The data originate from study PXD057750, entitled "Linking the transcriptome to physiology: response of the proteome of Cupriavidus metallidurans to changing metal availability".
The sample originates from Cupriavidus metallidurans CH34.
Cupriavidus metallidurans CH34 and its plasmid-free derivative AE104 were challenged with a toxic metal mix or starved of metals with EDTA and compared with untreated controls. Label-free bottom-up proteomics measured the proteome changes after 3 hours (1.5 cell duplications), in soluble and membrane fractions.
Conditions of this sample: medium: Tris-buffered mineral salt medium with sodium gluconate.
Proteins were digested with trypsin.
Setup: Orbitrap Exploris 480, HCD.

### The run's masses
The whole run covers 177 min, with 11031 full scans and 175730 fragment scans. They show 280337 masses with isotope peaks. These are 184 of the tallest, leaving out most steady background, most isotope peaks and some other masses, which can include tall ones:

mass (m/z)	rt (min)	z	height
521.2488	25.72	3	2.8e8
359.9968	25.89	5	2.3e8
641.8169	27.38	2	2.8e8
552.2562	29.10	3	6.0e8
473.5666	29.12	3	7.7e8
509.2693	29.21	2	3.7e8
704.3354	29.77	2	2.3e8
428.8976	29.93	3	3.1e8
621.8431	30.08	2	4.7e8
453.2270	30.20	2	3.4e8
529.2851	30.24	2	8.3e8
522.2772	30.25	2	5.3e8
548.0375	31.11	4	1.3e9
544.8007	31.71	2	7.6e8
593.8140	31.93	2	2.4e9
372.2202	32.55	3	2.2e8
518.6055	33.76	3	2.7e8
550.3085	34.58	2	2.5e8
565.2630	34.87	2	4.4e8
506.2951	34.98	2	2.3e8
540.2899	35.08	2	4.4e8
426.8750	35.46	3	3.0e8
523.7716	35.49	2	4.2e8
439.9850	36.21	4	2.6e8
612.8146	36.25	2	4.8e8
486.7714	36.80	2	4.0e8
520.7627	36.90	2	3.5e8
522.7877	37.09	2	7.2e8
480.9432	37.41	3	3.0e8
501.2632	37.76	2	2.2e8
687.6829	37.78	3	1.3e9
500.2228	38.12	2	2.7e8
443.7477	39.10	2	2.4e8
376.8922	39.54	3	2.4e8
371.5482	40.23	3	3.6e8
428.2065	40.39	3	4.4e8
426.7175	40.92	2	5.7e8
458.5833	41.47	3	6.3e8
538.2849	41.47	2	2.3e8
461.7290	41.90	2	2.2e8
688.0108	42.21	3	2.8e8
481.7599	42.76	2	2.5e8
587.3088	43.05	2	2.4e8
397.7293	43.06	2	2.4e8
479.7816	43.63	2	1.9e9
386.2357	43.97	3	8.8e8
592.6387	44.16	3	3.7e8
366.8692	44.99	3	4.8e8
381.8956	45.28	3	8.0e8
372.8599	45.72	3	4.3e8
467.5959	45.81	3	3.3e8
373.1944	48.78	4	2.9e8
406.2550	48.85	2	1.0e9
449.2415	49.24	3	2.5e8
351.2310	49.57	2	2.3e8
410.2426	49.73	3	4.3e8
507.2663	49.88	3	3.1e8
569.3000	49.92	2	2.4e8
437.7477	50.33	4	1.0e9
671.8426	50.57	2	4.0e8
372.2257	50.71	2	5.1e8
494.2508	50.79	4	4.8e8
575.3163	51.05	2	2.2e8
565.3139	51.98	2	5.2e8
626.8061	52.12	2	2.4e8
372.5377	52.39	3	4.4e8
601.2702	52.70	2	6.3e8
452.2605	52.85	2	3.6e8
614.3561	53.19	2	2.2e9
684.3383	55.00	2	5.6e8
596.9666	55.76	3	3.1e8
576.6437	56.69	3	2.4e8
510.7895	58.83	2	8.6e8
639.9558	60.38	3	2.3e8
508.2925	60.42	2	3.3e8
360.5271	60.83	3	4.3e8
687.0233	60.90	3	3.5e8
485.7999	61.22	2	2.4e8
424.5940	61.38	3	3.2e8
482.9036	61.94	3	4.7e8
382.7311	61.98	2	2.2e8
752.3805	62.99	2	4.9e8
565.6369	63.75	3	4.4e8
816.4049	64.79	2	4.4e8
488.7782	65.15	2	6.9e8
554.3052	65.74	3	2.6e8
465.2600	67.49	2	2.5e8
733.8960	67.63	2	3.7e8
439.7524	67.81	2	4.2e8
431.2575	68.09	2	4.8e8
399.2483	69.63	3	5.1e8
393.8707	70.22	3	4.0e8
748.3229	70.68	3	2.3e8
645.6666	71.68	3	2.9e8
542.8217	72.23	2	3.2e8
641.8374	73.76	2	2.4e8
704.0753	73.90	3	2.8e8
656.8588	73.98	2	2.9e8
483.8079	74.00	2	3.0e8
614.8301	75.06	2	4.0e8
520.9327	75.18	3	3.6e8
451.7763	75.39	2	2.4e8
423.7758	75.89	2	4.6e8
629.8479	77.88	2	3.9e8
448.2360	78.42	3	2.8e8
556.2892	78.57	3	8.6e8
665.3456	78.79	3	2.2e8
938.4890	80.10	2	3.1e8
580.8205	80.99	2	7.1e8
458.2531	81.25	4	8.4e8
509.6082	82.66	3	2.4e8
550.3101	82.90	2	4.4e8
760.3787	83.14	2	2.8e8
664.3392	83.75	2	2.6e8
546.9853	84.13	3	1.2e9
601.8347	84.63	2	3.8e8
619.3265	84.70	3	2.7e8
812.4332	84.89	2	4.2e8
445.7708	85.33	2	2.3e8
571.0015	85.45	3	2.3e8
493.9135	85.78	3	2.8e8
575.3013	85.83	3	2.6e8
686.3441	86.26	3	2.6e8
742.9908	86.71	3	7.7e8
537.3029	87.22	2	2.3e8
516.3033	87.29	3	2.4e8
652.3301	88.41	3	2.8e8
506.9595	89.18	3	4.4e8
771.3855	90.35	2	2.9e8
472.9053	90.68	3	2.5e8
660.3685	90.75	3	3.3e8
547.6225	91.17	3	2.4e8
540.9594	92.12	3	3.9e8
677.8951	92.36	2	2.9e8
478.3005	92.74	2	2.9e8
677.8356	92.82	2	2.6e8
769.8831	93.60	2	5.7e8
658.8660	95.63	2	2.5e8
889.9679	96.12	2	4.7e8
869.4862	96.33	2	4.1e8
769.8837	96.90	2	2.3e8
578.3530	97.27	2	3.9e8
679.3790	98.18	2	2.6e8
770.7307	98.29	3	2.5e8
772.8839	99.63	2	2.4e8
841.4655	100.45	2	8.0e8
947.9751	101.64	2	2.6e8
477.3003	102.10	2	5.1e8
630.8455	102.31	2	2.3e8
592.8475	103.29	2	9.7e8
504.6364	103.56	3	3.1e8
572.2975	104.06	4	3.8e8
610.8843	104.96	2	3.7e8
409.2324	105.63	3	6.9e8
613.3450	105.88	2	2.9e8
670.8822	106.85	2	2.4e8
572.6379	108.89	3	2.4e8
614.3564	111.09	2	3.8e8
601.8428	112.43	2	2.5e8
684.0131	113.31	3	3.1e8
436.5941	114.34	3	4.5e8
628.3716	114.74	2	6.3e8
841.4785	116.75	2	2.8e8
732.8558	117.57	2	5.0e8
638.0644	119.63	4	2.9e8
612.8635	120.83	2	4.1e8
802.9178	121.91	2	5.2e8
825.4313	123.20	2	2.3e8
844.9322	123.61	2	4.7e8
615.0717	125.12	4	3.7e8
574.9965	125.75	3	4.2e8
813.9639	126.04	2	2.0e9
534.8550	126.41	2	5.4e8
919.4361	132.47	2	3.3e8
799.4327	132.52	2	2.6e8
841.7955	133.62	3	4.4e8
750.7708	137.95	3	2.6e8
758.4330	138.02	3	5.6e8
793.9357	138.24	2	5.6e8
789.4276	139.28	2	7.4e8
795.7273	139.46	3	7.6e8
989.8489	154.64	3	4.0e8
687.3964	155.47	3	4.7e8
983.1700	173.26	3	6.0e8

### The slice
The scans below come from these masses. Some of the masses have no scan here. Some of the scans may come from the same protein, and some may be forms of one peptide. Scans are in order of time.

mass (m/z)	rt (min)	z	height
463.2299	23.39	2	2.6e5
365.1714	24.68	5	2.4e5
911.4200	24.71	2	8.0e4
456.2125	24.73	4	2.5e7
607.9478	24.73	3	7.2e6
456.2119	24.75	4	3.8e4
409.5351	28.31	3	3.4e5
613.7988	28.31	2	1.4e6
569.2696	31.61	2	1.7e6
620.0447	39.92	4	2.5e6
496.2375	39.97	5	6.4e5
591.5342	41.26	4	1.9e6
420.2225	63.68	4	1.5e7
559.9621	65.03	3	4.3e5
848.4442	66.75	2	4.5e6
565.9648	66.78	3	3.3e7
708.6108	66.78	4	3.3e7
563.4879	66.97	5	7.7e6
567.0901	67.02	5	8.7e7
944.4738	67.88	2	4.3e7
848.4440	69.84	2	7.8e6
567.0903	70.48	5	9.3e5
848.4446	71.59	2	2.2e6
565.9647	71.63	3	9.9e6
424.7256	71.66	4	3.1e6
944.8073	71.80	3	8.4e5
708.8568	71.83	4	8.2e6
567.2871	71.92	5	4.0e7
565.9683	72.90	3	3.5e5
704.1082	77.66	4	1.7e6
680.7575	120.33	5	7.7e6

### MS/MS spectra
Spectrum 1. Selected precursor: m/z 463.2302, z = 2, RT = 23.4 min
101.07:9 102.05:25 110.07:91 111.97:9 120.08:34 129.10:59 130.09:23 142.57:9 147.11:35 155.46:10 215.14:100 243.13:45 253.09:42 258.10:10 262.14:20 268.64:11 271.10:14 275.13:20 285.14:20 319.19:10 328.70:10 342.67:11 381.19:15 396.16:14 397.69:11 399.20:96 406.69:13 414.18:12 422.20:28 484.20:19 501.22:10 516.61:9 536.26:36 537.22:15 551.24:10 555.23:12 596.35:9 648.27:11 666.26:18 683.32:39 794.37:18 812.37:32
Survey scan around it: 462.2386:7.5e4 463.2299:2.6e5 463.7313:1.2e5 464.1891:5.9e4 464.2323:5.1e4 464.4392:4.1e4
Peak assignments:
- y1, 147.11
- y2, 262.14
- y3, 399.20
- y4, 536.26
- y4^2, 268.64
- y5, 683.32
- y6, 812.37
- y6^2, 406.69
- b2, 243.13
- y1-H2O, 129.10
- y1-NH3, 130.09
- y3-H2O, 381.19
- y6-H2O^2, 397.69
- a2, 215.14
- internal HD, 253.09
- internal HH, 275.13
- internal FH, 285.14
- internal EFH-H2O, 396.16
- internal EFH, 414.18
- internal FHH, 422.20
- internal FHHD, 537.22
- internal EFHH, 551.24
- immonium E, 102.05
- immonium H, 110.07
- immonium F, 120.08
Proposed peptide: LEFHHDK - 99%

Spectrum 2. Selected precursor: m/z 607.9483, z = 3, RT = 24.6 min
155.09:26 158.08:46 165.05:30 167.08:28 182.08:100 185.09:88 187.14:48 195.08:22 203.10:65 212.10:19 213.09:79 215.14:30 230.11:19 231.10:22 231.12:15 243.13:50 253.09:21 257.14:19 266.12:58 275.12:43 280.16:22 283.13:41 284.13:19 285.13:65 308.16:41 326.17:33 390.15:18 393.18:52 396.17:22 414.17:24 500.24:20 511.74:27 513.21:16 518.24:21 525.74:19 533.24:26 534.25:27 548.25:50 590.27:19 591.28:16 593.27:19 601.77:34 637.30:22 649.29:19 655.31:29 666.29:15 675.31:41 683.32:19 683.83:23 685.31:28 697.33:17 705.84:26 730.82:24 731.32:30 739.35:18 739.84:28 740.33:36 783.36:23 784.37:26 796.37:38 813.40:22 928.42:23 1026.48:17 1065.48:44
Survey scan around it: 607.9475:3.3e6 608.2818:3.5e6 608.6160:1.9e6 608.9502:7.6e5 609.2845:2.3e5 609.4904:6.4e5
Peak assignments:
- y1, 182.08
- y2, 283.13
- y4, 548.25
- y5, 685.31
- y6, 813.40
- y7, 928.42
- y8, 1065.48
- y8^2, 533.24
- y9^2, 601.77
- y10^2, 675.31
- y11^2, 739.84
- y12^2, 796.37
- b2, 231.10
- y3-H2O, 393.18
- y9-NH3^2, 593.27
- y11-H2O^2, 730.82
- y11-NH3^2, 731.32
- b2-H2O, 213.09
- b3-H2O, 326.17
- b6-H2O, 739.35
- b11-H2O^2, 697.33
- a2, 203.10
- internal TL-CO, 187.14
- internal QT-H2O, 212.10
- internal TL, 215.14
- internal QT, 230.11
- internal LE, 243.13
- internal HD, 253.09
- internal FH-CO, 257.14
- internal HQ, 266.12
- internal HH, 275.12
- internal FH, 285.13
- internal HHD, 390.15
- internal EFH-H2O, 396.17
- internal EFH, 414.17
- internal HHDK, 518.24
- y11^2+i, 740.33
Proposed peptide: ETLEFHHDKHHQTY - 99%

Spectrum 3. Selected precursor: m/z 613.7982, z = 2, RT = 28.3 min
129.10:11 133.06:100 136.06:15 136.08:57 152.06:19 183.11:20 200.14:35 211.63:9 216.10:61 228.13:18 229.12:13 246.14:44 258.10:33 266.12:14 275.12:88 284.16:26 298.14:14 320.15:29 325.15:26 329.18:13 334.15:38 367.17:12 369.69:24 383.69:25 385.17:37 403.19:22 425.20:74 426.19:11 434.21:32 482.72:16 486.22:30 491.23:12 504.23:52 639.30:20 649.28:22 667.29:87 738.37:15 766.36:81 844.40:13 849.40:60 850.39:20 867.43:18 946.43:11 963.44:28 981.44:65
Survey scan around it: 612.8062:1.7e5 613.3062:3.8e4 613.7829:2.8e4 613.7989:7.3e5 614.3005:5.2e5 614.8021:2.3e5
Peak assignments:
- y1, 133.06
- y2, 246.14
- b2, 275.12
- b3, 403.19
- b4, 504.23
- b5, 667.29
- b5^2, 334.15
- b6, 766.36
- b6^2, 383.69
- b7^2, 434.21
- b8, 981.44
- b8^2, 491.23
- y2-H2O, 228.13
- y2-NH3, 229.12
- b3-H2O, 385.17
- b4-H2O, 486.22
- b5-H2O, 649.28
- b5-H2O^2, 325.15
- b7-H2O, 849.40
- b7-NH3, 850.39
- b7-H2O^2, 425.20
- b8-H2O, 963.44
- b8-NH3^2, 482.72
- a5, 639.30
- a6, 738.37
- internal TN, 216.10
- internal HQ, 266.12
- internal TNL, 329.18
- internal HQT, 367.17
- immonium Y, 136.08
Proposed peptide: HHQTYVTNLN - 99%

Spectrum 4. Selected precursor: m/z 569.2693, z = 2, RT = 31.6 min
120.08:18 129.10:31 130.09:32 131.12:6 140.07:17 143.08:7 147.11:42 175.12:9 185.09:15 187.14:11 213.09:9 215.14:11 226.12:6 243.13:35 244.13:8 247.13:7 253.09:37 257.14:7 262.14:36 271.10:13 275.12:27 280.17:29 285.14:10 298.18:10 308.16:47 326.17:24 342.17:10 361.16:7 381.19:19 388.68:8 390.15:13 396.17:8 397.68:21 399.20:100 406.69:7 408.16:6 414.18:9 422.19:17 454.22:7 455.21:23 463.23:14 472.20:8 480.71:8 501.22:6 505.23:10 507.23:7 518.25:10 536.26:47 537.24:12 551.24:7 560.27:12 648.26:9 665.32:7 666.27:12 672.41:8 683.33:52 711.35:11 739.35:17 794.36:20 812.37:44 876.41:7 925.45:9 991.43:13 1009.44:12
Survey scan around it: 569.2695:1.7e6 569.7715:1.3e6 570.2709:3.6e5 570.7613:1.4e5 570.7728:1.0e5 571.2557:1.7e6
Relative to scan 1, the neutral mass is about 212.08 Da heavier. Shared peaks include scan 1's y1, y2, y3, y4, y5, y6 and y6^2. Moved by the same mass: scan 1's b2 to 455.21 (b4 here).
Peak assignments:
- y1, 147.11
- y2, 262.14
- y3, 399.20
- y4, 536.26
- y5, 683.33
- y5^2, 342.17
- y6, 812.37
- y6^2, 406.69
- y7, 925.45
- y7^2, 463.23
- b2, 213.09
- b3, 326.17
- b4, 455.21
- b6, 739.35
- b8, 991.43
- y1-H2O, 129.10
- y1-NH3, 130.09
- y2-H2O, 244.13
- y3-H2O, 381.19
- y4-H2O, 518.25
- y5-H2O, 665.32
- y6-H2O, 794.36
- y6-H2O^2, 397.68
- b3-H2O, 308.16
- a2, 185.09
- a3, 298.18
- a6, 711.35
- precursor-H2O^2, 560.27
- internal TL-CO, 187.14
- internal TL, 215.14
- internal LE, 243.13
- internal HH-CO, 247.13
- internal HD, 253.09
- internal FH-CO, 257.14
- internal HH, 275.12
- internal FH, 285.14
- internal HHD, 390.15
- internal EFH, 414.18
- internal FHH, 422.19
- immonium F, 120.08
Proposed peptide: [Glu->pyro-Glu]-ETLEFHHDK - 75%

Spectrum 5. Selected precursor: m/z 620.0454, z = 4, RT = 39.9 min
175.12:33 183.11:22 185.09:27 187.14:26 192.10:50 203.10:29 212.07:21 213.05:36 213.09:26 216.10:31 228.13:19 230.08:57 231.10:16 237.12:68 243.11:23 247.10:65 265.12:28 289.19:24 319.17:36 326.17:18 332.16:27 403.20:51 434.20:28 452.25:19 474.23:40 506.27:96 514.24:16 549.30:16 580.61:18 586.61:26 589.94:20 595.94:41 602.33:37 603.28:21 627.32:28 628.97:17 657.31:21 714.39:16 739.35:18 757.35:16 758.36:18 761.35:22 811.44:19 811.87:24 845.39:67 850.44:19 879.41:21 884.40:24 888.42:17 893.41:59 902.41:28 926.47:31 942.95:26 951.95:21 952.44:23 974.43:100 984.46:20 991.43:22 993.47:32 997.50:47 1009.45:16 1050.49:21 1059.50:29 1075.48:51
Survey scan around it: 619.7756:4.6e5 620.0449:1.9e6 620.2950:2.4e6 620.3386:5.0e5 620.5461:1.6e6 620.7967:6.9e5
Peak assignments:
- y2, 247.10
- y4, 474.23
- b2, 231.10
- b6, 757.35
- b8, 1009.45
- b14^2, 902.41
- b15^2, 951.95
- b17^2, 1059.50
- y2-NH3, 230.08
- y6-NH3, 657.31
- b2-H2O, 213.09
- b3-H2O, 326.17
- b6-H2O, 739.35
- b8-H2O, 991.43
- b12-H2O^2, 761.35
- b13-H2O^2, 811.87
- b14-H2O^2, 893.41
- b15-H2O^2, 942.95
- b16-H2O^2, 993.47
- b17-H2O^2, 1050.49
- a2, 203.10
Proposed peptide: ETLEFHHDKHHQTYVTNLNN - 90%

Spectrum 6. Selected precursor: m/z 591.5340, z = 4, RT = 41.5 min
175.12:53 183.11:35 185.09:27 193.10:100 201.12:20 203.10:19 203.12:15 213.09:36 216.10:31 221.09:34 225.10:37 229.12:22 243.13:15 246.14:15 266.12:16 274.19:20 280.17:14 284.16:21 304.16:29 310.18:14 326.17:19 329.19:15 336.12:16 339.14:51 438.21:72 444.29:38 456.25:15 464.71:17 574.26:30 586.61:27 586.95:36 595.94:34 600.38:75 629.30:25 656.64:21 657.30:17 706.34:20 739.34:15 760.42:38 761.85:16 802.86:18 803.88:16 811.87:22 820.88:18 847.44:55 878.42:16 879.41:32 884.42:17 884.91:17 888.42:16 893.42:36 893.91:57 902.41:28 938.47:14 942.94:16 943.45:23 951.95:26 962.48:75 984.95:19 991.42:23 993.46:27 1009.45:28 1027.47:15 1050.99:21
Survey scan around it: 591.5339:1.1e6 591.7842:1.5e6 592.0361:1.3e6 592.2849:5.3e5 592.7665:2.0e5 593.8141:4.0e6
Against scan 5, this peptide measures about 114.05 Da lighter. Recurring here: scan 5's b8, b14^2 and b15^2.
Peak assignments:
- y2, 246.14
- y13^2, 803.88
- b8, 1009.45
- b11^2, 706.34
- b13^2, 820.88
- b14^2, 902.41
- b15^2, 951.95
- y2-NH3, 229.12
- b2-H2O, 213.09
- b3-H2O, 326.17
- b6-H2O, 739.34
- b8-H2O, 991.42
- b12-NH3^2, 761.85
- b13-H2O^2, 811.87
- b14-H2O^2, 893.42
- b14-NH3^2, 893.91
- b15-H2O^2, 942.94
- b15-NH3^2, 943.45
- b16-H2O^2, 993.46
- b17-NH3^2, 1050.99
- a2, 203.10
Proposed peptide: ETLEFHHDKHHQTYVTNLN - 90%

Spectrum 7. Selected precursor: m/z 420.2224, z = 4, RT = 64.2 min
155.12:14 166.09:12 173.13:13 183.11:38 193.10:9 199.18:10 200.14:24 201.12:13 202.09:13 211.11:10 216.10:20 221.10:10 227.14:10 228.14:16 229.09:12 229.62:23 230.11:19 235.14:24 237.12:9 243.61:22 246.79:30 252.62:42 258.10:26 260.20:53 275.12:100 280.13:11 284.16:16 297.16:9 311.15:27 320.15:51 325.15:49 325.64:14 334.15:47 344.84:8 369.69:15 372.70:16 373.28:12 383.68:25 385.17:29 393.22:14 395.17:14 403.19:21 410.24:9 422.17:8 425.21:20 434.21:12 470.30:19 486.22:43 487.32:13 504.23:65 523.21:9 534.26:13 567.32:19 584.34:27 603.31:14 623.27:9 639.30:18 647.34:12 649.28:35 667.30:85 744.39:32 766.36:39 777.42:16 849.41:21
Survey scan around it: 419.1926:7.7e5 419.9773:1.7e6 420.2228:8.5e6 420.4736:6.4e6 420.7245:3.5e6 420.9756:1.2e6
Against scan 3, this peptide measures about 451.28 Da heavier. Shared peaks include that scan's b2, b3, b4, b5, b5^2, b6, b6^2 and b7^2. Shifted by that mass: scan 3's y1 to 584.34 (y5 here).
Peak assignments:
- y2, 260.20
- y3, 373.28
- y4, 487.32
- y5, 584.34
- b2, 275.12
- b3, 403.19
- b3^2, 202.09
- b4, 504.23
- b4^2, 252.62
- b5, 667.30
- b5^2, 334.15
- b6, 766.36
- b6^2, 383.68
- b7^2, 434.21
- y4-NH3, 470.30
- y5-NH3, 567.32
- y5-NH3^2, 284.16
- b3-H2O, 385.17
- b4-H2O, 486.22
- b4-H2O^2, 243.61
- b5-H2O, 649.28
- b5-H2O^2, 325.15
- b7-H2O^2, 425.21
- a5, 639.30
- internal VT-CO, 173.13
- internal LN[Ammonia-loss]-CO, 183.11
- internal NL-CO, 200.14
- internal VT, 201.12
- internal LN[Ammonia-loss], 211.11
- internal TN, 216.10
- internal NL, 228.14
- internal QT, 230.11
Proposed peptide: HHQTYVTNLN[Ammonia-loss]NLIK - 60% / HHQTYVTNLNN[Ammonia-loss]LIK - 10%
These differ only in where the modification sits.

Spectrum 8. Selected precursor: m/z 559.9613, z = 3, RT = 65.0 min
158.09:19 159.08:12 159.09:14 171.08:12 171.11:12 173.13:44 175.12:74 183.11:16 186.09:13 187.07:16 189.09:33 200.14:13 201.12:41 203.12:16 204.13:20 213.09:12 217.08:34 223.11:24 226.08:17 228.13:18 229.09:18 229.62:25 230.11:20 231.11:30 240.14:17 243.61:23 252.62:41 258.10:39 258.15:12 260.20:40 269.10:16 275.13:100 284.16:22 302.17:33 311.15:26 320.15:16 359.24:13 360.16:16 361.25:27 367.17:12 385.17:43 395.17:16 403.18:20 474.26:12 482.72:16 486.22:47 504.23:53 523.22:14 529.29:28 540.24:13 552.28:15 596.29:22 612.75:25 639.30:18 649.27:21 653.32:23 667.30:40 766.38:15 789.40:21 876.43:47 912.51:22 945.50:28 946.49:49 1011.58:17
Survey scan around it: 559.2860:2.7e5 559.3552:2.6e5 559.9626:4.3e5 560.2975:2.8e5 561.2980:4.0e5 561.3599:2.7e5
Relative to scan 3, this peptide measures about 451.28 Da heavier. Recurring here: scan 3's b2, b3, b4, b5 and b6.
Peak assignments:
- y2, 260.20
- y8, 912.51
- y9, 1011.58
- b2, 275.13
- b3, 403.18
- b4, 504.23
- b4^2, 252.62
- b5, 667.30
- b6, 766.38
- b8^2, 482.72
- b10^2, 596.29
- b3-H2O, 385.17
- b4-H2O, 486.22
- b4-H2O^2, 243.61
- b5-H2O, 649.27
- a5, 639.30
- internal HQT, 367.17
Proposed peptide: HHQTYVTN[Ammonia-loss]LNNLIK - 55% / HHQTYVTNLN[Ammonia-loss]NLIK - 15% / HHQTYVTNLNN[Ammonia-loss]LIK - 5%
These differ only in where the modification sits.

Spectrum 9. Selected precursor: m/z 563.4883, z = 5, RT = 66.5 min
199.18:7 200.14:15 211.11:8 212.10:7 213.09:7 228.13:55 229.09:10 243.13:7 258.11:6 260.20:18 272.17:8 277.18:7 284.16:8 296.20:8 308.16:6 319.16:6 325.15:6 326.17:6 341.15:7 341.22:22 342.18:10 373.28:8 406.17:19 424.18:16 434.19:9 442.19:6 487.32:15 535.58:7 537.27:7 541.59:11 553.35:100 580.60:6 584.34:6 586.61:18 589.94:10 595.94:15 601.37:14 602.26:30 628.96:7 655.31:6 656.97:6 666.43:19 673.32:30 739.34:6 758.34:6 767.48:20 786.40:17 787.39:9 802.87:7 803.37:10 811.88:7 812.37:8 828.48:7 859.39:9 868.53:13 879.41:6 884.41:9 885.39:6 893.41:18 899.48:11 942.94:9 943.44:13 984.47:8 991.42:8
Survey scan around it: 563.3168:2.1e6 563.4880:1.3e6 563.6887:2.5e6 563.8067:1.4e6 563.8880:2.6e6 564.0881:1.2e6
Peak assignments:
- y2, 260.20
- y3, 373.28
- y4, 487.32
- y5, 601.37
- y7, 828.48
- b2, 213.09
- b3, 326.17
- b6, 739.34
- b8, 991.42
- b13^2, 811.88
- b13^3, 541.59
- b14^2, 893.41
- b14^3, 595.94
- b15^2, 942.94
- b15^3, 628.96
- y5-NH3, 584.34
- b3-H2O, 308.16
- b13-H2O^2, 802.87
- b13-NH3^2, 803.37
- b14-H2O^2, 884.41
- b16-H2O^2, 984.47
- internal NLI, 341.22
- internal NLN, 342.18
- b15^2+i, 943.44
Proposed peptide: [Glu->pyro-Glu]-ETLEFHHDKHHQTYVTNLNNLIK - 65%

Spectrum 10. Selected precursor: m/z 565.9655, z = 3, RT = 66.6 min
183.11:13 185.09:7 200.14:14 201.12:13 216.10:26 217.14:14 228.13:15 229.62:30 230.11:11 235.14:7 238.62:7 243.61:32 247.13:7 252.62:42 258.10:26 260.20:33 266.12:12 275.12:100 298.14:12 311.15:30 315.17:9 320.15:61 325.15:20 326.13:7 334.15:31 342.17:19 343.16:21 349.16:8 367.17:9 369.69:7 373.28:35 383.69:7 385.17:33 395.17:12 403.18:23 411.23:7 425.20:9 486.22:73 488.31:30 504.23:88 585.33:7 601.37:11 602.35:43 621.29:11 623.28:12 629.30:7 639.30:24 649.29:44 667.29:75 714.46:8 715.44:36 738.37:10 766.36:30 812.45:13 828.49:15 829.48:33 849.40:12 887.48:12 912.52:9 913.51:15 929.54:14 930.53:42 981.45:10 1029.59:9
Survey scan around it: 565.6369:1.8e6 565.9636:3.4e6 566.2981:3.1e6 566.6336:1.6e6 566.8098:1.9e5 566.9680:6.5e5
Against scan 3, this peptide measures about 469.29 Da heavier. The peaks in common include scan 3's b2, b3, b4, b5, b5^2, b6, b6^2 and b8. Moved by the same mass: scan 3's y1 to 602.35 (y5 here), y2 to 715.44 (y6 here).
Peak assignments:
- y2, 260.20
- y3, 373.28
- y4, 488.31
- y5, 602.35
- y6, 715.44
- y7, 829.48
- y8, 930.53
- y9, 1029.59
- b2, 275.12
- b3, 403.18
- b4, 504.23
- b4^2, 252.62
- b5, 667.29
- b5^2, 334.15
- b6, 766.36
- b6^2, 383.69
- b8, 981.45
- y5-NH3, 585.33
- y7-NH3, 812.45
- y8-H2O, 912.52
- y8-NH3, 913.51
- b3-H2O, 385.17
- b4-H2O, 486.22
- b4-H2O^2, 243.61
- b5-H2O, 649.29
- b5-H2O^2, 325.15
- b7-H2O, 849.40
- b7-H2O^2, 425.20
- a2, 247.13
- a5, 639.30
- a6, 738.37
- internal VT-H2O, 183.11
- internal NL-CO, 200.14
- internal VT, 201.12
- internal TN, 216.10
- internal NL, 228.13
- internal QT, 230.11
- internal HQ, 266.12
- internal VTN, 315.17
- internal NLN, 342.17
- internal LNN[Deamidated], 343.16
- internal HQT-H2O, 349.16
- internal HQT, 367.17
Proposed peptide: HHQTYVTNLNN[Deamidated]LIK - 98%

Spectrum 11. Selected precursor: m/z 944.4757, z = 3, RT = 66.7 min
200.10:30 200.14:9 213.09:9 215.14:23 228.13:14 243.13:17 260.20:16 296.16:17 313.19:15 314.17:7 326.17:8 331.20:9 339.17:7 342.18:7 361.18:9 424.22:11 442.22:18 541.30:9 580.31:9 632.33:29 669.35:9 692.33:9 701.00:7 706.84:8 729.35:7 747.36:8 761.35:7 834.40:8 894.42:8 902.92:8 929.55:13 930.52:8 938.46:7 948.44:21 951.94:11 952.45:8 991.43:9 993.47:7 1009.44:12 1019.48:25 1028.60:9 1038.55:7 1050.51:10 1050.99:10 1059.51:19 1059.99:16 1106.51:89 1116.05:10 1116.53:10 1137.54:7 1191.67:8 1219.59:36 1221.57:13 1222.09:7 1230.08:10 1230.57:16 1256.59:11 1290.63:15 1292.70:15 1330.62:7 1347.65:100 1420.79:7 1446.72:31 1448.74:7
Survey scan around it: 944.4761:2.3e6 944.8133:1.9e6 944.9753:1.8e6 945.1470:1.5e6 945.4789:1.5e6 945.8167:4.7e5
Relative to scan 5, this peptide measures about 354.25 Da heavier. Shared peaks include scan 5's b8, b15^2 and b17^2.
Peak assignments:
- y2, 260.20
- y8, 929.55
- y9, 1028.60
- y10, 1191.67
- y11, 1292.70
- y12, 1420.79
- b7, 894.42
- b8, 1009.44
- b9, 1137.54
- b15^2, 951.94
- b17^2, 1059.51
- b18^2, 1116.05
- b20^2, 1230.08
- b2-H2O, 213.09
- b3-H2O, 326.17
- b8-H2O, 991.43
- b10-H2O, 1256.59
- b12-H2O^2, 761.35
- b16-H2O^2, 993.47
- b17-H2O^2, 1050.51
- b17-NH3^2, 1050.99
- b20-NH3^2, 1221.57
- precursor-H2O^3, 938.46
- internal NLN, 342.18
Proposed peptide: ETLEFHHDKHHQTYVTNLNNLIK - 99%
Likely interfering peptide: EIAQVGAISANSDASIGER, 2+, precursor 944.48. Ions: b2 243.13, b3 314.17, y3 361.18, y6 632.33, y7 747.36, y8 834.40, y9 948.44, y10 1019.48, y11 1106.51, y12 1219.59, y13 1290.63, y14 1347.65, y15 1446.72

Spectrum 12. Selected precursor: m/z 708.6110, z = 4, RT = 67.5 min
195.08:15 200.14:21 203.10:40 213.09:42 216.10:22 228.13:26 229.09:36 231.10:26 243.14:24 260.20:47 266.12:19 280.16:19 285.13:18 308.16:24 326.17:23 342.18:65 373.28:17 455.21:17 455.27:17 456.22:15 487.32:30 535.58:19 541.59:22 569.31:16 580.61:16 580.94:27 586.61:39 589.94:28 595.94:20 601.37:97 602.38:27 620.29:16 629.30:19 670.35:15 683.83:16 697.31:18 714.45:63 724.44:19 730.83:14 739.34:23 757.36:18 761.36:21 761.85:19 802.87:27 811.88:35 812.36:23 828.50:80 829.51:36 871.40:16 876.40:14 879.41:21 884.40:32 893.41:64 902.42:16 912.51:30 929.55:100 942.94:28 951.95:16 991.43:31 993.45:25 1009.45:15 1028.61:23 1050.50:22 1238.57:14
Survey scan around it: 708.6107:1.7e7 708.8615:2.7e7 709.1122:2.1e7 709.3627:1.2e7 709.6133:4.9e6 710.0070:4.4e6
The same neutral mass as scan 11, in a different charge state. Recurring here: scan 11's b8, b15^2, y2, y8 and y9.
Peak assignments:
- y2, 260.20
- y3, 373.28
- y4, 487.32
- y5, 601.37
- y6, 714.45
- y7, 828.50
- y8, 929.55
- y9, 1028.61
- b2, 231.10
- b5, 620.29
- b6, 757.36
- b8, 1009.45
- b14^2, 902.42
- b15^2, 951.95
- y8-NH3, 912.51
- b2-H2O, 213.09
- b3-H2O, 326.17
- b4-H2O, 455.21
- b6-H2O, 739.34
- b7-H2O, 876.40
- b8-H2O, 991.43
- b12-H2O^2, 761.36
- b12-NH3^2, 761.85
- b13-H2O^2, 811.88
- b13-NH3^2, 812.36
- b14-H2O^2, 893.41
- b15-H2O^2, 942.94
- b16-H2O^2, 993.45
- b17-H2O^2, 1050.50
- a2, 203.10
- internal NL-CO, 200.14
- internal TN, 216.10
- internal NL, 228.13
- internal NN, 229.09
- internal LE, 243.14
- internal HQ, 266.12
- internal FH, 285.13
- internal NLN, 342.18
- internal LNNL, 455.27
- internal NLNN, 456.22
Proposed peptide: ETLEFHHDKHHQTYVTNLNNLIK - 99%

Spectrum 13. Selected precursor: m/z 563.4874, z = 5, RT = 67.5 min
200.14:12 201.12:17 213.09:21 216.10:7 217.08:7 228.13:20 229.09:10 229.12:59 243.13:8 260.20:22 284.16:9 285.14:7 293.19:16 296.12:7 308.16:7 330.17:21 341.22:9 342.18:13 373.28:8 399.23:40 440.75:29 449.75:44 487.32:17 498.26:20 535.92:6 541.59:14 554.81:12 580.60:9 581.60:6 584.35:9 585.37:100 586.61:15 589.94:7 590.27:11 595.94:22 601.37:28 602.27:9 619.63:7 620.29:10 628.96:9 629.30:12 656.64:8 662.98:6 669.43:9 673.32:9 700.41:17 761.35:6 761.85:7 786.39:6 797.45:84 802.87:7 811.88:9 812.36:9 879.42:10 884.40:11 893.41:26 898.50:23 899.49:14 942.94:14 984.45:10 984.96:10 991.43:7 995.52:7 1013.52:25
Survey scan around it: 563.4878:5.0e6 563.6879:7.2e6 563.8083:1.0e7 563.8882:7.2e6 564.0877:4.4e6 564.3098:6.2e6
Relative to scan 11, this peptide measures about 18.00 Da lighter. Recurring here: scan 11's y2. Shifted by that mass, divided by the ion's charge: scan 11's b8 to 991.43, b15^2 to 942.94.
Peak assignments:
- y2, 260.20
- y3, 373.28
- y4, 487.32
- y5, 601.37
- b2, 213.09
- b8, 991.43
- b12^2, 761.35
- b13^2, 811.88
- b13^3, 541.59
- b14^2, 893.41
- b14^3, 595.94
- b15^2, 942.94
- b15^3, 628.96
- b3-H2O, 308.16
- b13-H2O^2, 802.87
- b14-H2O^2, 884.40
- b16-NH3^2, 984.96
- internal NLI, 341.22
- internal NLN, 342.18
- b15^3+i, 629.30
- b12^2+i, 761.85
Proposed peptide: [Glu->pyro-Glu]-ETLEFHHDKHHQTYVTNLNNLIK - 55%

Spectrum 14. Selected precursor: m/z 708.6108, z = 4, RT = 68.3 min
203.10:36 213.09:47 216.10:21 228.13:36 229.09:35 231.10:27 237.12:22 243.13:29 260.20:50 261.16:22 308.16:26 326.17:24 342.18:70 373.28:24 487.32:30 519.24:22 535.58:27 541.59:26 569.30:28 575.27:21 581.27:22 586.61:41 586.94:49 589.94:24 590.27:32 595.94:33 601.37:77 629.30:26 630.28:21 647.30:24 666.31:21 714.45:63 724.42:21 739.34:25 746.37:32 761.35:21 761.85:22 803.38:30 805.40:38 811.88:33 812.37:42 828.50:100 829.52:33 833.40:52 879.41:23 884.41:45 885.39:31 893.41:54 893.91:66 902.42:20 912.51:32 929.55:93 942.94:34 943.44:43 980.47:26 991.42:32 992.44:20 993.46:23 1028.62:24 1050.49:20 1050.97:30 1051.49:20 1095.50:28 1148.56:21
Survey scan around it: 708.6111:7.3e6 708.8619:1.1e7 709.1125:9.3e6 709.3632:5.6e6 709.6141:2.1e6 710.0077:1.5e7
Same precursor as scan 12. Shared peaks include that scan's y2, y3, y4, y5, y6, y7, y8 and y9.
Peak assignments:
- y2, 260.20
- y3, 373.28
- y4, 487.32
- y5, 601.37
- y6, 714.45
- y7, 828.50
- y8, 929.55
- y9, 1028.62
- b2, 231.10
- b14^2, 902.42
- y8-NH3, 912.51
- b2-H2O, 213.09
- b3-H2O, 326.17
- b6-H2O, 739.34
- b8-H2O, 991.42
- b10-NH3^2, 629.30
- b12-H2O^2, 761.35
- b12-NH3^2, 761.85
- b13-H2O^2, 811.88
- b13-NH3^2, 812.37
- b14-H2O^2, 893.41
- b14-NH3^2, 893.91
- b15-H2O^2, 942.94
- b15-NH3^2, 943.44
- b16-H2O^2, 993.46
- b17-H2O^2, 1050.49
- b17-NH3^2, 1050.97
- a2, 203.10
- internal TN, 216.10
- internal NL, 228.13
- internal NN, 229.09
- internal LE, 243.13
- internal NLN, 342.18
Proposed peptide: ETLEFHHDKHHQTYVTNLNNLIK - 90%

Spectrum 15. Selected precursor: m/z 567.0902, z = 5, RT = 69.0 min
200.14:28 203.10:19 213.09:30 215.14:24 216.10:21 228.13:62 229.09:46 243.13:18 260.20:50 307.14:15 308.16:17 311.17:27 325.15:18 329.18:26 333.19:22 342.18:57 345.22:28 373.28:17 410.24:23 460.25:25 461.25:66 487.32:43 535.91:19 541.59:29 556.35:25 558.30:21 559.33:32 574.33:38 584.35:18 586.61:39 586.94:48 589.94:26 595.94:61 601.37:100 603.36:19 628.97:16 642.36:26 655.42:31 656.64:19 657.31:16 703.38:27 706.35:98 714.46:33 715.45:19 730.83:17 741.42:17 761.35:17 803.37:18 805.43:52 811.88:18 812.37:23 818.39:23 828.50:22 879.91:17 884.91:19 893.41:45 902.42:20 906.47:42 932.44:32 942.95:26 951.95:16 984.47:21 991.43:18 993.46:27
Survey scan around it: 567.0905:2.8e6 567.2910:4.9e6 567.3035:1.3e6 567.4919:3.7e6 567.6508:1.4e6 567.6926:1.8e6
The same neutral mass as scan 12, in a different charge state, but 2 min later. Shared peaks include scan 12's b14^2, b15^2, y2, y3, y4, y5, y6 and y7.
Peak assignments:
- y2, 260.20
- y3, 373.28
- y4, 487.32
- y5, 601.37
- y6, 714.46
- y7, 828.50
- b14^2, 902.42
- b15^2, 951.95
- y5-NH3, 584.35
- b2-H2O, 213.09
- b8-H2O, 991.43
- b12-H2O^2, 761.35
- b13-H2O^2, 811.88
- b13-NH3^2, 812.37
- b14-H2O^2, 893.41
- b15-H2O^2, 942.95
- b16-H2O^2, 993.46
- a2, 203.10
- internal TNL-H2O, 311.17
- internal TNL, 329.18
- internal NLN, 342.18
Proposed peptide: ETLEFHHDKHHQTYVTNLNNLIK - 90%

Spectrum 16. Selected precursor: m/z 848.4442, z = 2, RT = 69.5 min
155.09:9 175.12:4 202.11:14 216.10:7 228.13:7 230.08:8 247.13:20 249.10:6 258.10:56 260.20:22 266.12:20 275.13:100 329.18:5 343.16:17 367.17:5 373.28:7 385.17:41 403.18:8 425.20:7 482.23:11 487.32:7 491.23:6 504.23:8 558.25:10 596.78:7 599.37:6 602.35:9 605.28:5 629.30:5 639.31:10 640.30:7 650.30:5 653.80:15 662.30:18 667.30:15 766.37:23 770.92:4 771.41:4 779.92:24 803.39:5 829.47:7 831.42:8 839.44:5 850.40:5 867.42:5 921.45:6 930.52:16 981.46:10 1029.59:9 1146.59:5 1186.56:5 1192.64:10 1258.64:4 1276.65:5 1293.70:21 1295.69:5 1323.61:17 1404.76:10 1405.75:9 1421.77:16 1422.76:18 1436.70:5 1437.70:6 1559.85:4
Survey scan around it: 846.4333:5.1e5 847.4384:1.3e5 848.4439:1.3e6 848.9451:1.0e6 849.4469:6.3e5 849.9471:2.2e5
Same neutral mass as scan 10, at another charge, but 3 min later. A modification may sit on another residue here, which would move the fragments between the two sites. Shared peaks include that scan's b6, b8, y2, y3, y5, y7, y8 and y9.
Peak assignments:
- y2, 260.20
- y3, 373.28
- y4, 487.32
- y5, 602.35
- y7, 829.47
- y8, 930.52
- y9, 1029.59
- y10, 1192.64
- y11, 1293.70
- y12, 1421.77
- y13^2, 779.92
- b2, 275.13
- b3, 403.18
- b4, 504.23
- b5, 667.30
- b6, 766.37
- b7, 867.42
- b8, 981.46
- b8^2, 491.23
- b10^2, 605.28
- b11, 1323.61
- b11^2, 662.30
- b12, 1436.70
- y12-NH3, 1404.76
- y13-H2O^2, 770.92
- y13-NH3^2, 771.41
- b3-H2O, 385.17
- b7-NH3, 850.40
- b7-H2O^2, 425.20
- b8-H2O^2, 482.23
- b10-NH3^2, 596.78
- b11-NH3^2, 653.80
- a2, 247.13
- precursor-H2O^2, 839.44
- internal TN, 216.10
- internal NL, 228.13
- internal N[Deamidated]N, 230.08
- internal HQ, 266.12
- internal TNL, 329.18
- internal NLN[Deamidated], 343.16
- internal HQT, 367.17
- b12+i, 1437.70
Proposed peptide: HHQTYVTNLN[Deamidated]NLIK - 75% / HHQTYVTNLNN[Deamidated]LIK - 20%
These differ only in where the modification sits.

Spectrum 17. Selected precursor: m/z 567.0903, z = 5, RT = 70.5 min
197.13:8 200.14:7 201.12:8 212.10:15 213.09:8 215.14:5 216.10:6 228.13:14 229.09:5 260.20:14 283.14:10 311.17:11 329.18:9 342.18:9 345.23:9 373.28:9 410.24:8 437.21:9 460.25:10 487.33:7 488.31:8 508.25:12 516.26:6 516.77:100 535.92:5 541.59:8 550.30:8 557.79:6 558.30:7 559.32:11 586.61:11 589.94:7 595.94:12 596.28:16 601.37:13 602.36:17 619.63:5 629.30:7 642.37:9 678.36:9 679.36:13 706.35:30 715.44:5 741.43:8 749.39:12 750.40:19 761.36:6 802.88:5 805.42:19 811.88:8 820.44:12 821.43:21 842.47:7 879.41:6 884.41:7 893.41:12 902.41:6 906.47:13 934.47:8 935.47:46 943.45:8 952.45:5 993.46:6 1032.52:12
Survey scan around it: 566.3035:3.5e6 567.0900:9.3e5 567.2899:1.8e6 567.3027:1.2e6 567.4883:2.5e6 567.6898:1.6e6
Same neutral mass as scan 12, in a different charge state, but 3 min later. Recurring here: that scan's b14^2, y2, y3, y4 and y5.
Peak assignments:
- y2, 260.20
- y3, 373.28
- y4, 487.33
- y5, 601.37
- b14^2, 902.41
- b2-H2O, 213.09
- b12-H2O^2, 761.36
- b13-H2O^2, 811.88
- b14-H2O^2, 893.41
- b16-H2O^2, 993.46
Proposed peptide: ETLEFHHDKHHQTYVTNLNNLIK - 60%
Likely interfering peptide: VPNAAQIFDR, 2+, precursor 565.80. Ions: b2 197.13, b3 311.17, y3 437.21, y4 550.30, y5 678.36, y6 749.39, y7 820.44

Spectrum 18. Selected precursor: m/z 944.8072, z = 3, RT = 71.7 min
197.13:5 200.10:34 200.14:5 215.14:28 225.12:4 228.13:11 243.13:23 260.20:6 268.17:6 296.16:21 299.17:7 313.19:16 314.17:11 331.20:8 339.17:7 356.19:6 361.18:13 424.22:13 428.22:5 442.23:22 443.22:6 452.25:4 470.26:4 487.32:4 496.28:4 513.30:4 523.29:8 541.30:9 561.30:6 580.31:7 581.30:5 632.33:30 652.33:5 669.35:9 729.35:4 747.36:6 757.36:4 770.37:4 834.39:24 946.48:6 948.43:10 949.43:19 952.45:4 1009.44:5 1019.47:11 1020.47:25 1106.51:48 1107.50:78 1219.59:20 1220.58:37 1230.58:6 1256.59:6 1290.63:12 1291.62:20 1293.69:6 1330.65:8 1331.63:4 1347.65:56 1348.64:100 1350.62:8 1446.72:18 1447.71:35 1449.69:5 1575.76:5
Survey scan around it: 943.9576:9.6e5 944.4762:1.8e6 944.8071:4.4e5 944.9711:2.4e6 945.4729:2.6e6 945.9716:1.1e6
Peak assignments: no ion series assigned
Proposed peptide: none found

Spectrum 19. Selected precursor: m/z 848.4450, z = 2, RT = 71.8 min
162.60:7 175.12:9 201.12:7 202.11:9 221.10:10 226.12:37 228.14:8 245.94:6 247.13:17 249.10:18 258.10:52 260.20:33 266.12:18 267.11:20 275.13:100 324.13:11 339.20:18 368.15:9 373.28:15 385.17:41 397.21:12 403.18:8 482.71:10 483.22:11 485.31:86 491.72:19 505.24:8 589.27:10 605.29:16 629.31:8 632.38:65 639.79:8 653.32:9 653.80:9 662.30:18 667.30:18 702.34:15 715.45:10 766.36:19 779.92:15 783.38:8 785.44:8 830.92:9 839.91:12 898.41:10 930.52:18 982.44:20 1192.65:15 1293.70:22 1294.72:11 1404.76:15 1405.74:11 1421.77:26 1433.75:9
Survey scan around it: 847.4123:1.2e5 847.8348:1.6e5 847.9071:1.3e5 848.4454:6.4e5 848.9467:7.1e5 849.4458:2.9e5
Same neutral mass as scan 10, in a different charge state, but 5 min later. A modification may sit on another residue here, which would move the fragments between the two sites. Recurring here: that scan's b2, b3, b5, b6, y2, y3 and y8.
Peak assignments:
- y2, 260.20
- y3, 373.28
- y8, 930.52
- y10, 1192.65
- y11, 1293.70
- y12, 1421.77
- y13^2, 779.92
- b2, 275.13
- b3, 403.18
- b5, 667.30
- b6, 766.36
- b8, 982.44
- b8^2, 491.72
- b10^2, 605.29
- b11^2, 662.30
- y12-NH3, 1404.76
- b3-H2O, 385.17
- b8-H2O^2, 482.71
- b11-NH3^2, 653.80
- a2, 247.13
- internal VT, 201.12
- internal LN, 228.14
- internal HQ, 266.12
- b8-H2O^2+i, 483.22
Proposed peptide: HHQTYVTN[Deamidated]LNNLIK - 95%

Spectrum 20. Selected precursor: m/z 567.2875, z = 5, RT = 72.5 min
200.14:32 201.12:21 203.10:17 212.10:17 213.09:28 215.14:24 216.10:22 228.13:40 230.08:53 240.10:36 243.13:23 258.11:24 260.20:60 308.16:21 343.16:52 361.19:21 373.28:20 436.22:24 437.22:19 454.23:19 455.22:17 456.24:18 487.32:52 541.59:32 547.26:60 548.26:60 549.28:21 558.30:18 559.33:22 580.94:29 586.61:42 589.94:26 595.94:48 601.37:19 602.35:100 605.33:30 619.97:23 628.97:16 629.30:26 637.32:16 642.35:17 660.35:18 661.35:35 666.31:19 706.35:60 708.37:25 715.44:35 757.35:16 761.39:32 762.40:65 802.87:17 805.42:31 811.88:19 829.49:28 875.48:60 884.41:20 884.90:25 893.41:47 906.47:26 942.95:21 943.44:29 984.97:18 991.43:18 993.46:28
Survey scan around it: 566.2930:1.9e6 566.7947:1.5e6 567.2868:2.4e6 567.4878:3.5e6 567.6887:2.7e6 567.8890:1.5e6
Against scan 12, the neutral mass is about 0.99 Da heavier. Recurring here: that scan's b6, y2, y3 and y4. Moved by the same mass: scan 12's y5 to 602.35, y6 to 715.44.
Peak assignments:
- y2, 260.20
- y3, 373.28
- y4, 487.32
- y5, 602.35
- y6, 715.44
- b6, 757.35
- b2-H2O, 213.09
- b4-H2O, 455.22
- b8-H2O, 991.43
- b14-H2O^2, 893.41
- b15-H2O^2, 942.95
- b15-NH3^2, 943.44
- b16-H2O^2, 993.46
- a2, 203.10
- internal NLN[Deamidated], 343.16
Proposed peptide: ETLEFHHDKHHQTYVTNLN[Deamidated]NLIK - 85%

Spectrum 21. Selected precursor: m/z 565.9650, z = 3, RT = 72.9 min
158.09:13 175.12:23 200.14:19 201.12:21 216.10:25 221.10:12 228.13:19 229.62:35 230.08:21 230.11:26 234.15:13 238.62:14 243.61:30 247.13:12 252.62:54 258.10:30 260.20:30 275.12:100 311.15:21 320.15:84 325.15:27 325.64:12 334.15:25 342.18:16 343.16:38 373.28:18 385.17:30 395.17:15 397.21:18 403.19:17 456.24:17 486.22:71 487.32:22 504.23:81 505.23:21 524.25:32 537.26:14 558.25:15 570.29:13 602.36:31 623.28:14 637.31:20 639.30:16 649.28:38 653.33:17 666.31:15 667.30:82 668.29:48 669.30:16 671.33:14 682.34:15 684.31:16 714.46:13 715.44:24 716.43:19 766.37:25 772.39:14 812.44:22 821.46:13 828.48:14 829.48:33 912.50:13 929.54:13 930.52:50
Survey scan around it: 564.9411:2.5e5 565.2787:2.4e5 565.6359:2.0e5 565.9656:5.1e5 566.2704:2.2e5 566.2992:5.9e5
The same precursor as scan 10, but 6 min later. A modification may sit on another residue here, which would move the fragments between the two sites. The peaks in common include that scan's b5^2, b6, y2, y3, y5, y6, y7 and y8.
Peak assignments:
- y2, 260.20
- y3, 373.28
- y4, 487.32
- y5, 602.36
- y6, 715.44
- y7, 829.48
- y8, 930.52
- b2, 275.12
- b3, 403.19
- b4, 504.23
- b4^2, 252.62
- b5, 667.30
- b5^2, 334.15
- b6, 766.37
- y7-NH3, 812.44
- b3-H2O, 385.17
- b4-H2O, 486.22
- b4-H2O^2, 243.61
- b5-H2O, 649.28
- b5-H2O^2, 325.15
- b5-NH3^2, 325.64
- a2, 247.13
- a5, 639.30
- internal NL-CO, 200.14
- internal VT, 201.12
- internal TN, 216.10
- internal NL, 228.13
- internal N[Deamidated]N, 230.08
- internal QT, 230.11
- internal NLN[Deamidated], 343.16
Proposed peptide: HHQTYVTNLN[Deamidated]NLIK - 85% / HHQTYVTNLNN[Deamidated]LIK - 10%
These differ only in where the modification sits.

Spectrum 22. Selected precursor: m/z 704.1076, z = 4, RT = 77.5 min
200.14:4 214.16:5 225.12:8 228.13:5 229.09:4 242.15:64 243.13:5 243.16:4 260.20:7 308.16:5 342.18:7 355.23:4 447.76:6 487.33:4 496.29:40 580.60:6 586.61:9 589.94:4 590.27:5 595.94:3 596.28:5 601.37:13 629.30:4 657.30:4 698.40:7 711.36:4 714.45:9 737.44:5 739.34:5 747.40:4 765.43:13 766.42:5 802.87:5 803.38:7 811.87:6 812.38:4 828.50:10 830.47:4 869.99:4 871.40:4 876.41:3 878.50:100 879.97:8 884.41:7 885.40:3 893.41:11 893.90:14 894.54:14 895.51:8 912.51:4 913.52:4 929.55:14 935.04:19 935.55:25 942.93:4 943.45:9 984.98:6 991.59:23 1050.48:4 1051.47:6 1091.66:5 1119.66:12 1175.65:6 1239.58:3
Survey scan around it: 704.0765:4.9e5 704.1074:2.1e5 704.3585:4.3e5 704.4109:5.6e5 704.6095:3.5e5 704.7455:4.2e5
Peak assignments:
- y2, 260.20
- y4, 487.33
- y5, 601.37
- y6, 714.45
- y7, 828.50
- y8, 929.55
- b6, 739.34
- b7, 876.41
- b13^2, 811.87
- b14^2, 893.41
- b14^3, 595.94
- b15^2, 942.93
- b17^2, 1050.48
- y8-NH3, 912.51
- b3-H2O, 308.16
- b13-H2O^2, 802.87
- b13-NH3^2, 803.38
- b14-H2O^2, 884.41
- b14^3+i, 596.28
- b14^2+i, 893.90
- y8-NH3+i, 913.52
Proposed peptide: [Glu->pyro-Glu]-ETLEFHHDKHHQTYVTNLNNLIK - 30%

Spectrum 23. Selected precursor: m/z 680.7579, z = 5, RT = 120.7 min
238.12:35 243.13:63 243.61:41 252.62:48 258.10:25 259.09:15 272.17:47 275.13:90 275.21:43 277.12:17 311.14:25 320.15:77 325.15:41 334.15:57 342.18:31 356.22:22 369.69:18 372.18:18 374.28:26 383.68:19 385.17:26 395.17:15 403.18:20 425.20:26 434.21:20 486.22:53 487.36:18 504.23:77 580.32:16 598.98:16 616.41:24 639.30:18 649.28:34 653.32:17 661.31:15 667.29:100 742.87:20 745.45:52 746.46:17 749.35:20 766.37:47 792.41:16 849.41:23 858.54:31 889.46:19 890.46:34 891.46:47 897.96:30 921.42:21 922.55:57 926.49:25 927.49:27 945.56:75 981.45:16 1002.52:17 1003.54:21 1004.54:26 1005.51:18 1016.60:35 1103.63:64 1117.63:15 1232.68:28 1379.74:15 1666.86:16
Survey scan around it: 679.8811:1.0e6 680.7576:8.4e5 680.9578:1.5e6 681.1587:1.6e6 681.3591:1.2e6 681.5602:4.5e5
Compared with scan 3, the neutral mass is about 2173.17 Da heavier. Shared peaks include that scan's b3, b4, b5, b5^2, b6, b6^2, b7^2 and b8.
Peak assignments:
- y2, 275.21
- y3, 374.28
- y4, 487.36
- y5, 616.41
- y6, 745.45
- y7, 858.54
- y8, 945.56
- y9, 1016.60
- y10, 1103.63
- y11, 1232.68
- y12, 1379.74
- y15, 1666.86
- y16^2, 926.49
- b2, 275.13
- b3, 403.18
- b4, 504.23
- b4^2, 252.62
- b5, 667.29
- b5^2, 334.15
- b6, 766.37
- b6^2, 383.68
- b7^2, 434.21
- b8, 981.45
- b3-H2O, 385.17
- b4-H2O, 486.22
- b4-H2O^2, 243.61
- b5-H2O, 649.28
- b5-H2O^2, 325.15
- b7-H2O^2, 425.20
- a5, 639.30
- internal LE, 243.13
- internal EE, 259.09
- internal EF, 277.12
- internal NLN, 342.18
- internal LEE, 372.18
Proposed peptide: HHQTYVTNLNNLIK[Carbamidomethyl]GTEFESASLEEIVKK - 75%

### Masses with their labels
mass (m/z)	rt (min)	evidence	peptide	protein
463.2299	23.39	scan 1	LEFHHDK	sodB
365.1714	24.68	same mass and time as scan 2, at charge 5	ETLEFHHDKHHQTY	sodB
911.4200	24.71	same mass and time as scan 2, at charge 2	ETLEFHHDKHHQTY	sodB
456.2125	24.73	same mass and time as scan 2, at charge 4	ETLEFHHDKHHQTY	sodB
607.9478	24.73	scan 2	ETLEFHHDKHHQTY	sodB
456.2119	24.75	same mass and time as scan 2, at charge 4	ETLEFHHDKHHQTY	sodB
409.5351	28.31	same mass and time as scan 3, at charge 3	HHQTYVTNLN	sodB
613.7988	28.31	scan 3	HHQTYVTNLN	sodB
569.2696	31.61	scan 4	[Glu->pyro-Glu]-ETLEFHHDK (uncertain)	sodB, if the peptide is right
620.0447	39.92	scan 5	ETLEFHHDKHHQTYVTNLNN	sodB
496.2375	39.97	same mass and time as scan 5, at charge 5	ETLEFHHDKHHQTYVTNLNN	sodB
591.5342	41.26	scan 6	ETLEFHHDKHHQTYVTNLN	sodB
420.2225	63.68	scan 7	HHQTYVTNLN[Ammonia-loss]NLIK (uncertain)	sodB, if the peptide is right
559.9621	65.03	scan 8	HHQTYVTN[Ammonia-loss]LNNLIK (uncertain)	sodB, if the peptide is right
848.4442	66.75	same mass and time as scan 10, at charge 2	HHQTYVTNLNN[Deamidated]LIK	sodB
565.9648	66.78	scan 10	HHQTYVTNLNN[Deamidated]LIK	sodB
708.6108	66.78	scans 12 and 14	ETLEFHHDKHHQTYVTNLNNLIK	sodB
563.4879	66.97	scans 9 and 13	[Glu->pyro-Glu]-ETLEFHHDKHHQTYVTNLNNLIK (uncertain)	sodB, if the peptide is right
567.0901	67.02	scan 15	ETLEFHHDKHHQTYVTNLNNLIK	sodB
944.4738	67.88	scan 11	ETLEFHHDKHHQTYVTNLNNLIK	sodB
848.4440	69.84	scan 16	HHQTYVTNLN[Deamidated]NLIK (site uncertain)	sodB
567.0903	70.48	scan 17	ETLEFHHDKHHQTYVTNLNNLIK (uncertain)	sodB, if the peptide is right
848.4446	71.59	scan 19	HHQTYVTN[Deamidated]LNNLIK	sodB
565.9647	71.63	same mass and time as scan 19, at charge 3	HHQTYVTN[Deamidated]LNNLIK	sodB
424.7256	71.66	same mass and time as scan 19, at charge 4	HHQTYVTN[Deamidated]LNNLIK	sodB
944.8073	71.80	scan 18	not assigned	-
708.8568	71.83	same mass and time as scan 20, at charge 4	ETLEFHHDKHHQTYVTNLN[Deamidated]NLIK	sodB
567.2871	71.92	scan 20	ETLEFHHDKHHQTYVTNLN[Deamidated]NLIK	sodB
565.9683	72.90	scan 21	HHQTYVTNLN[Deamidated]NLIK (site uncertain)	sodB
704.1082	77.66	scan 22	[Glu->pyro-Glu]-ETLEFHHDKHHQTYVTNLNNLIK (only a guess)	sodB, if the peptide is right
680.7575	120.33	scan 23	HHQTYVTNLNNLIK[Carbamidomethyl]GTEFESASLEEIVKK (uncertain)	sodB, if the peptide is right

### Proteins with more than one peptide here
- Scans 1, 2, 3, 5, 6, 10, 11, 12, 14, 15, 16, 19, 20 and 21: 7 peptides of Superoxide dismutase (sodB, Q1LR01). These scans cover residues 22-44 of its 192 residues. Scans 4, 7, 8, 9, 13, 17, 22 and 23 may belong here too.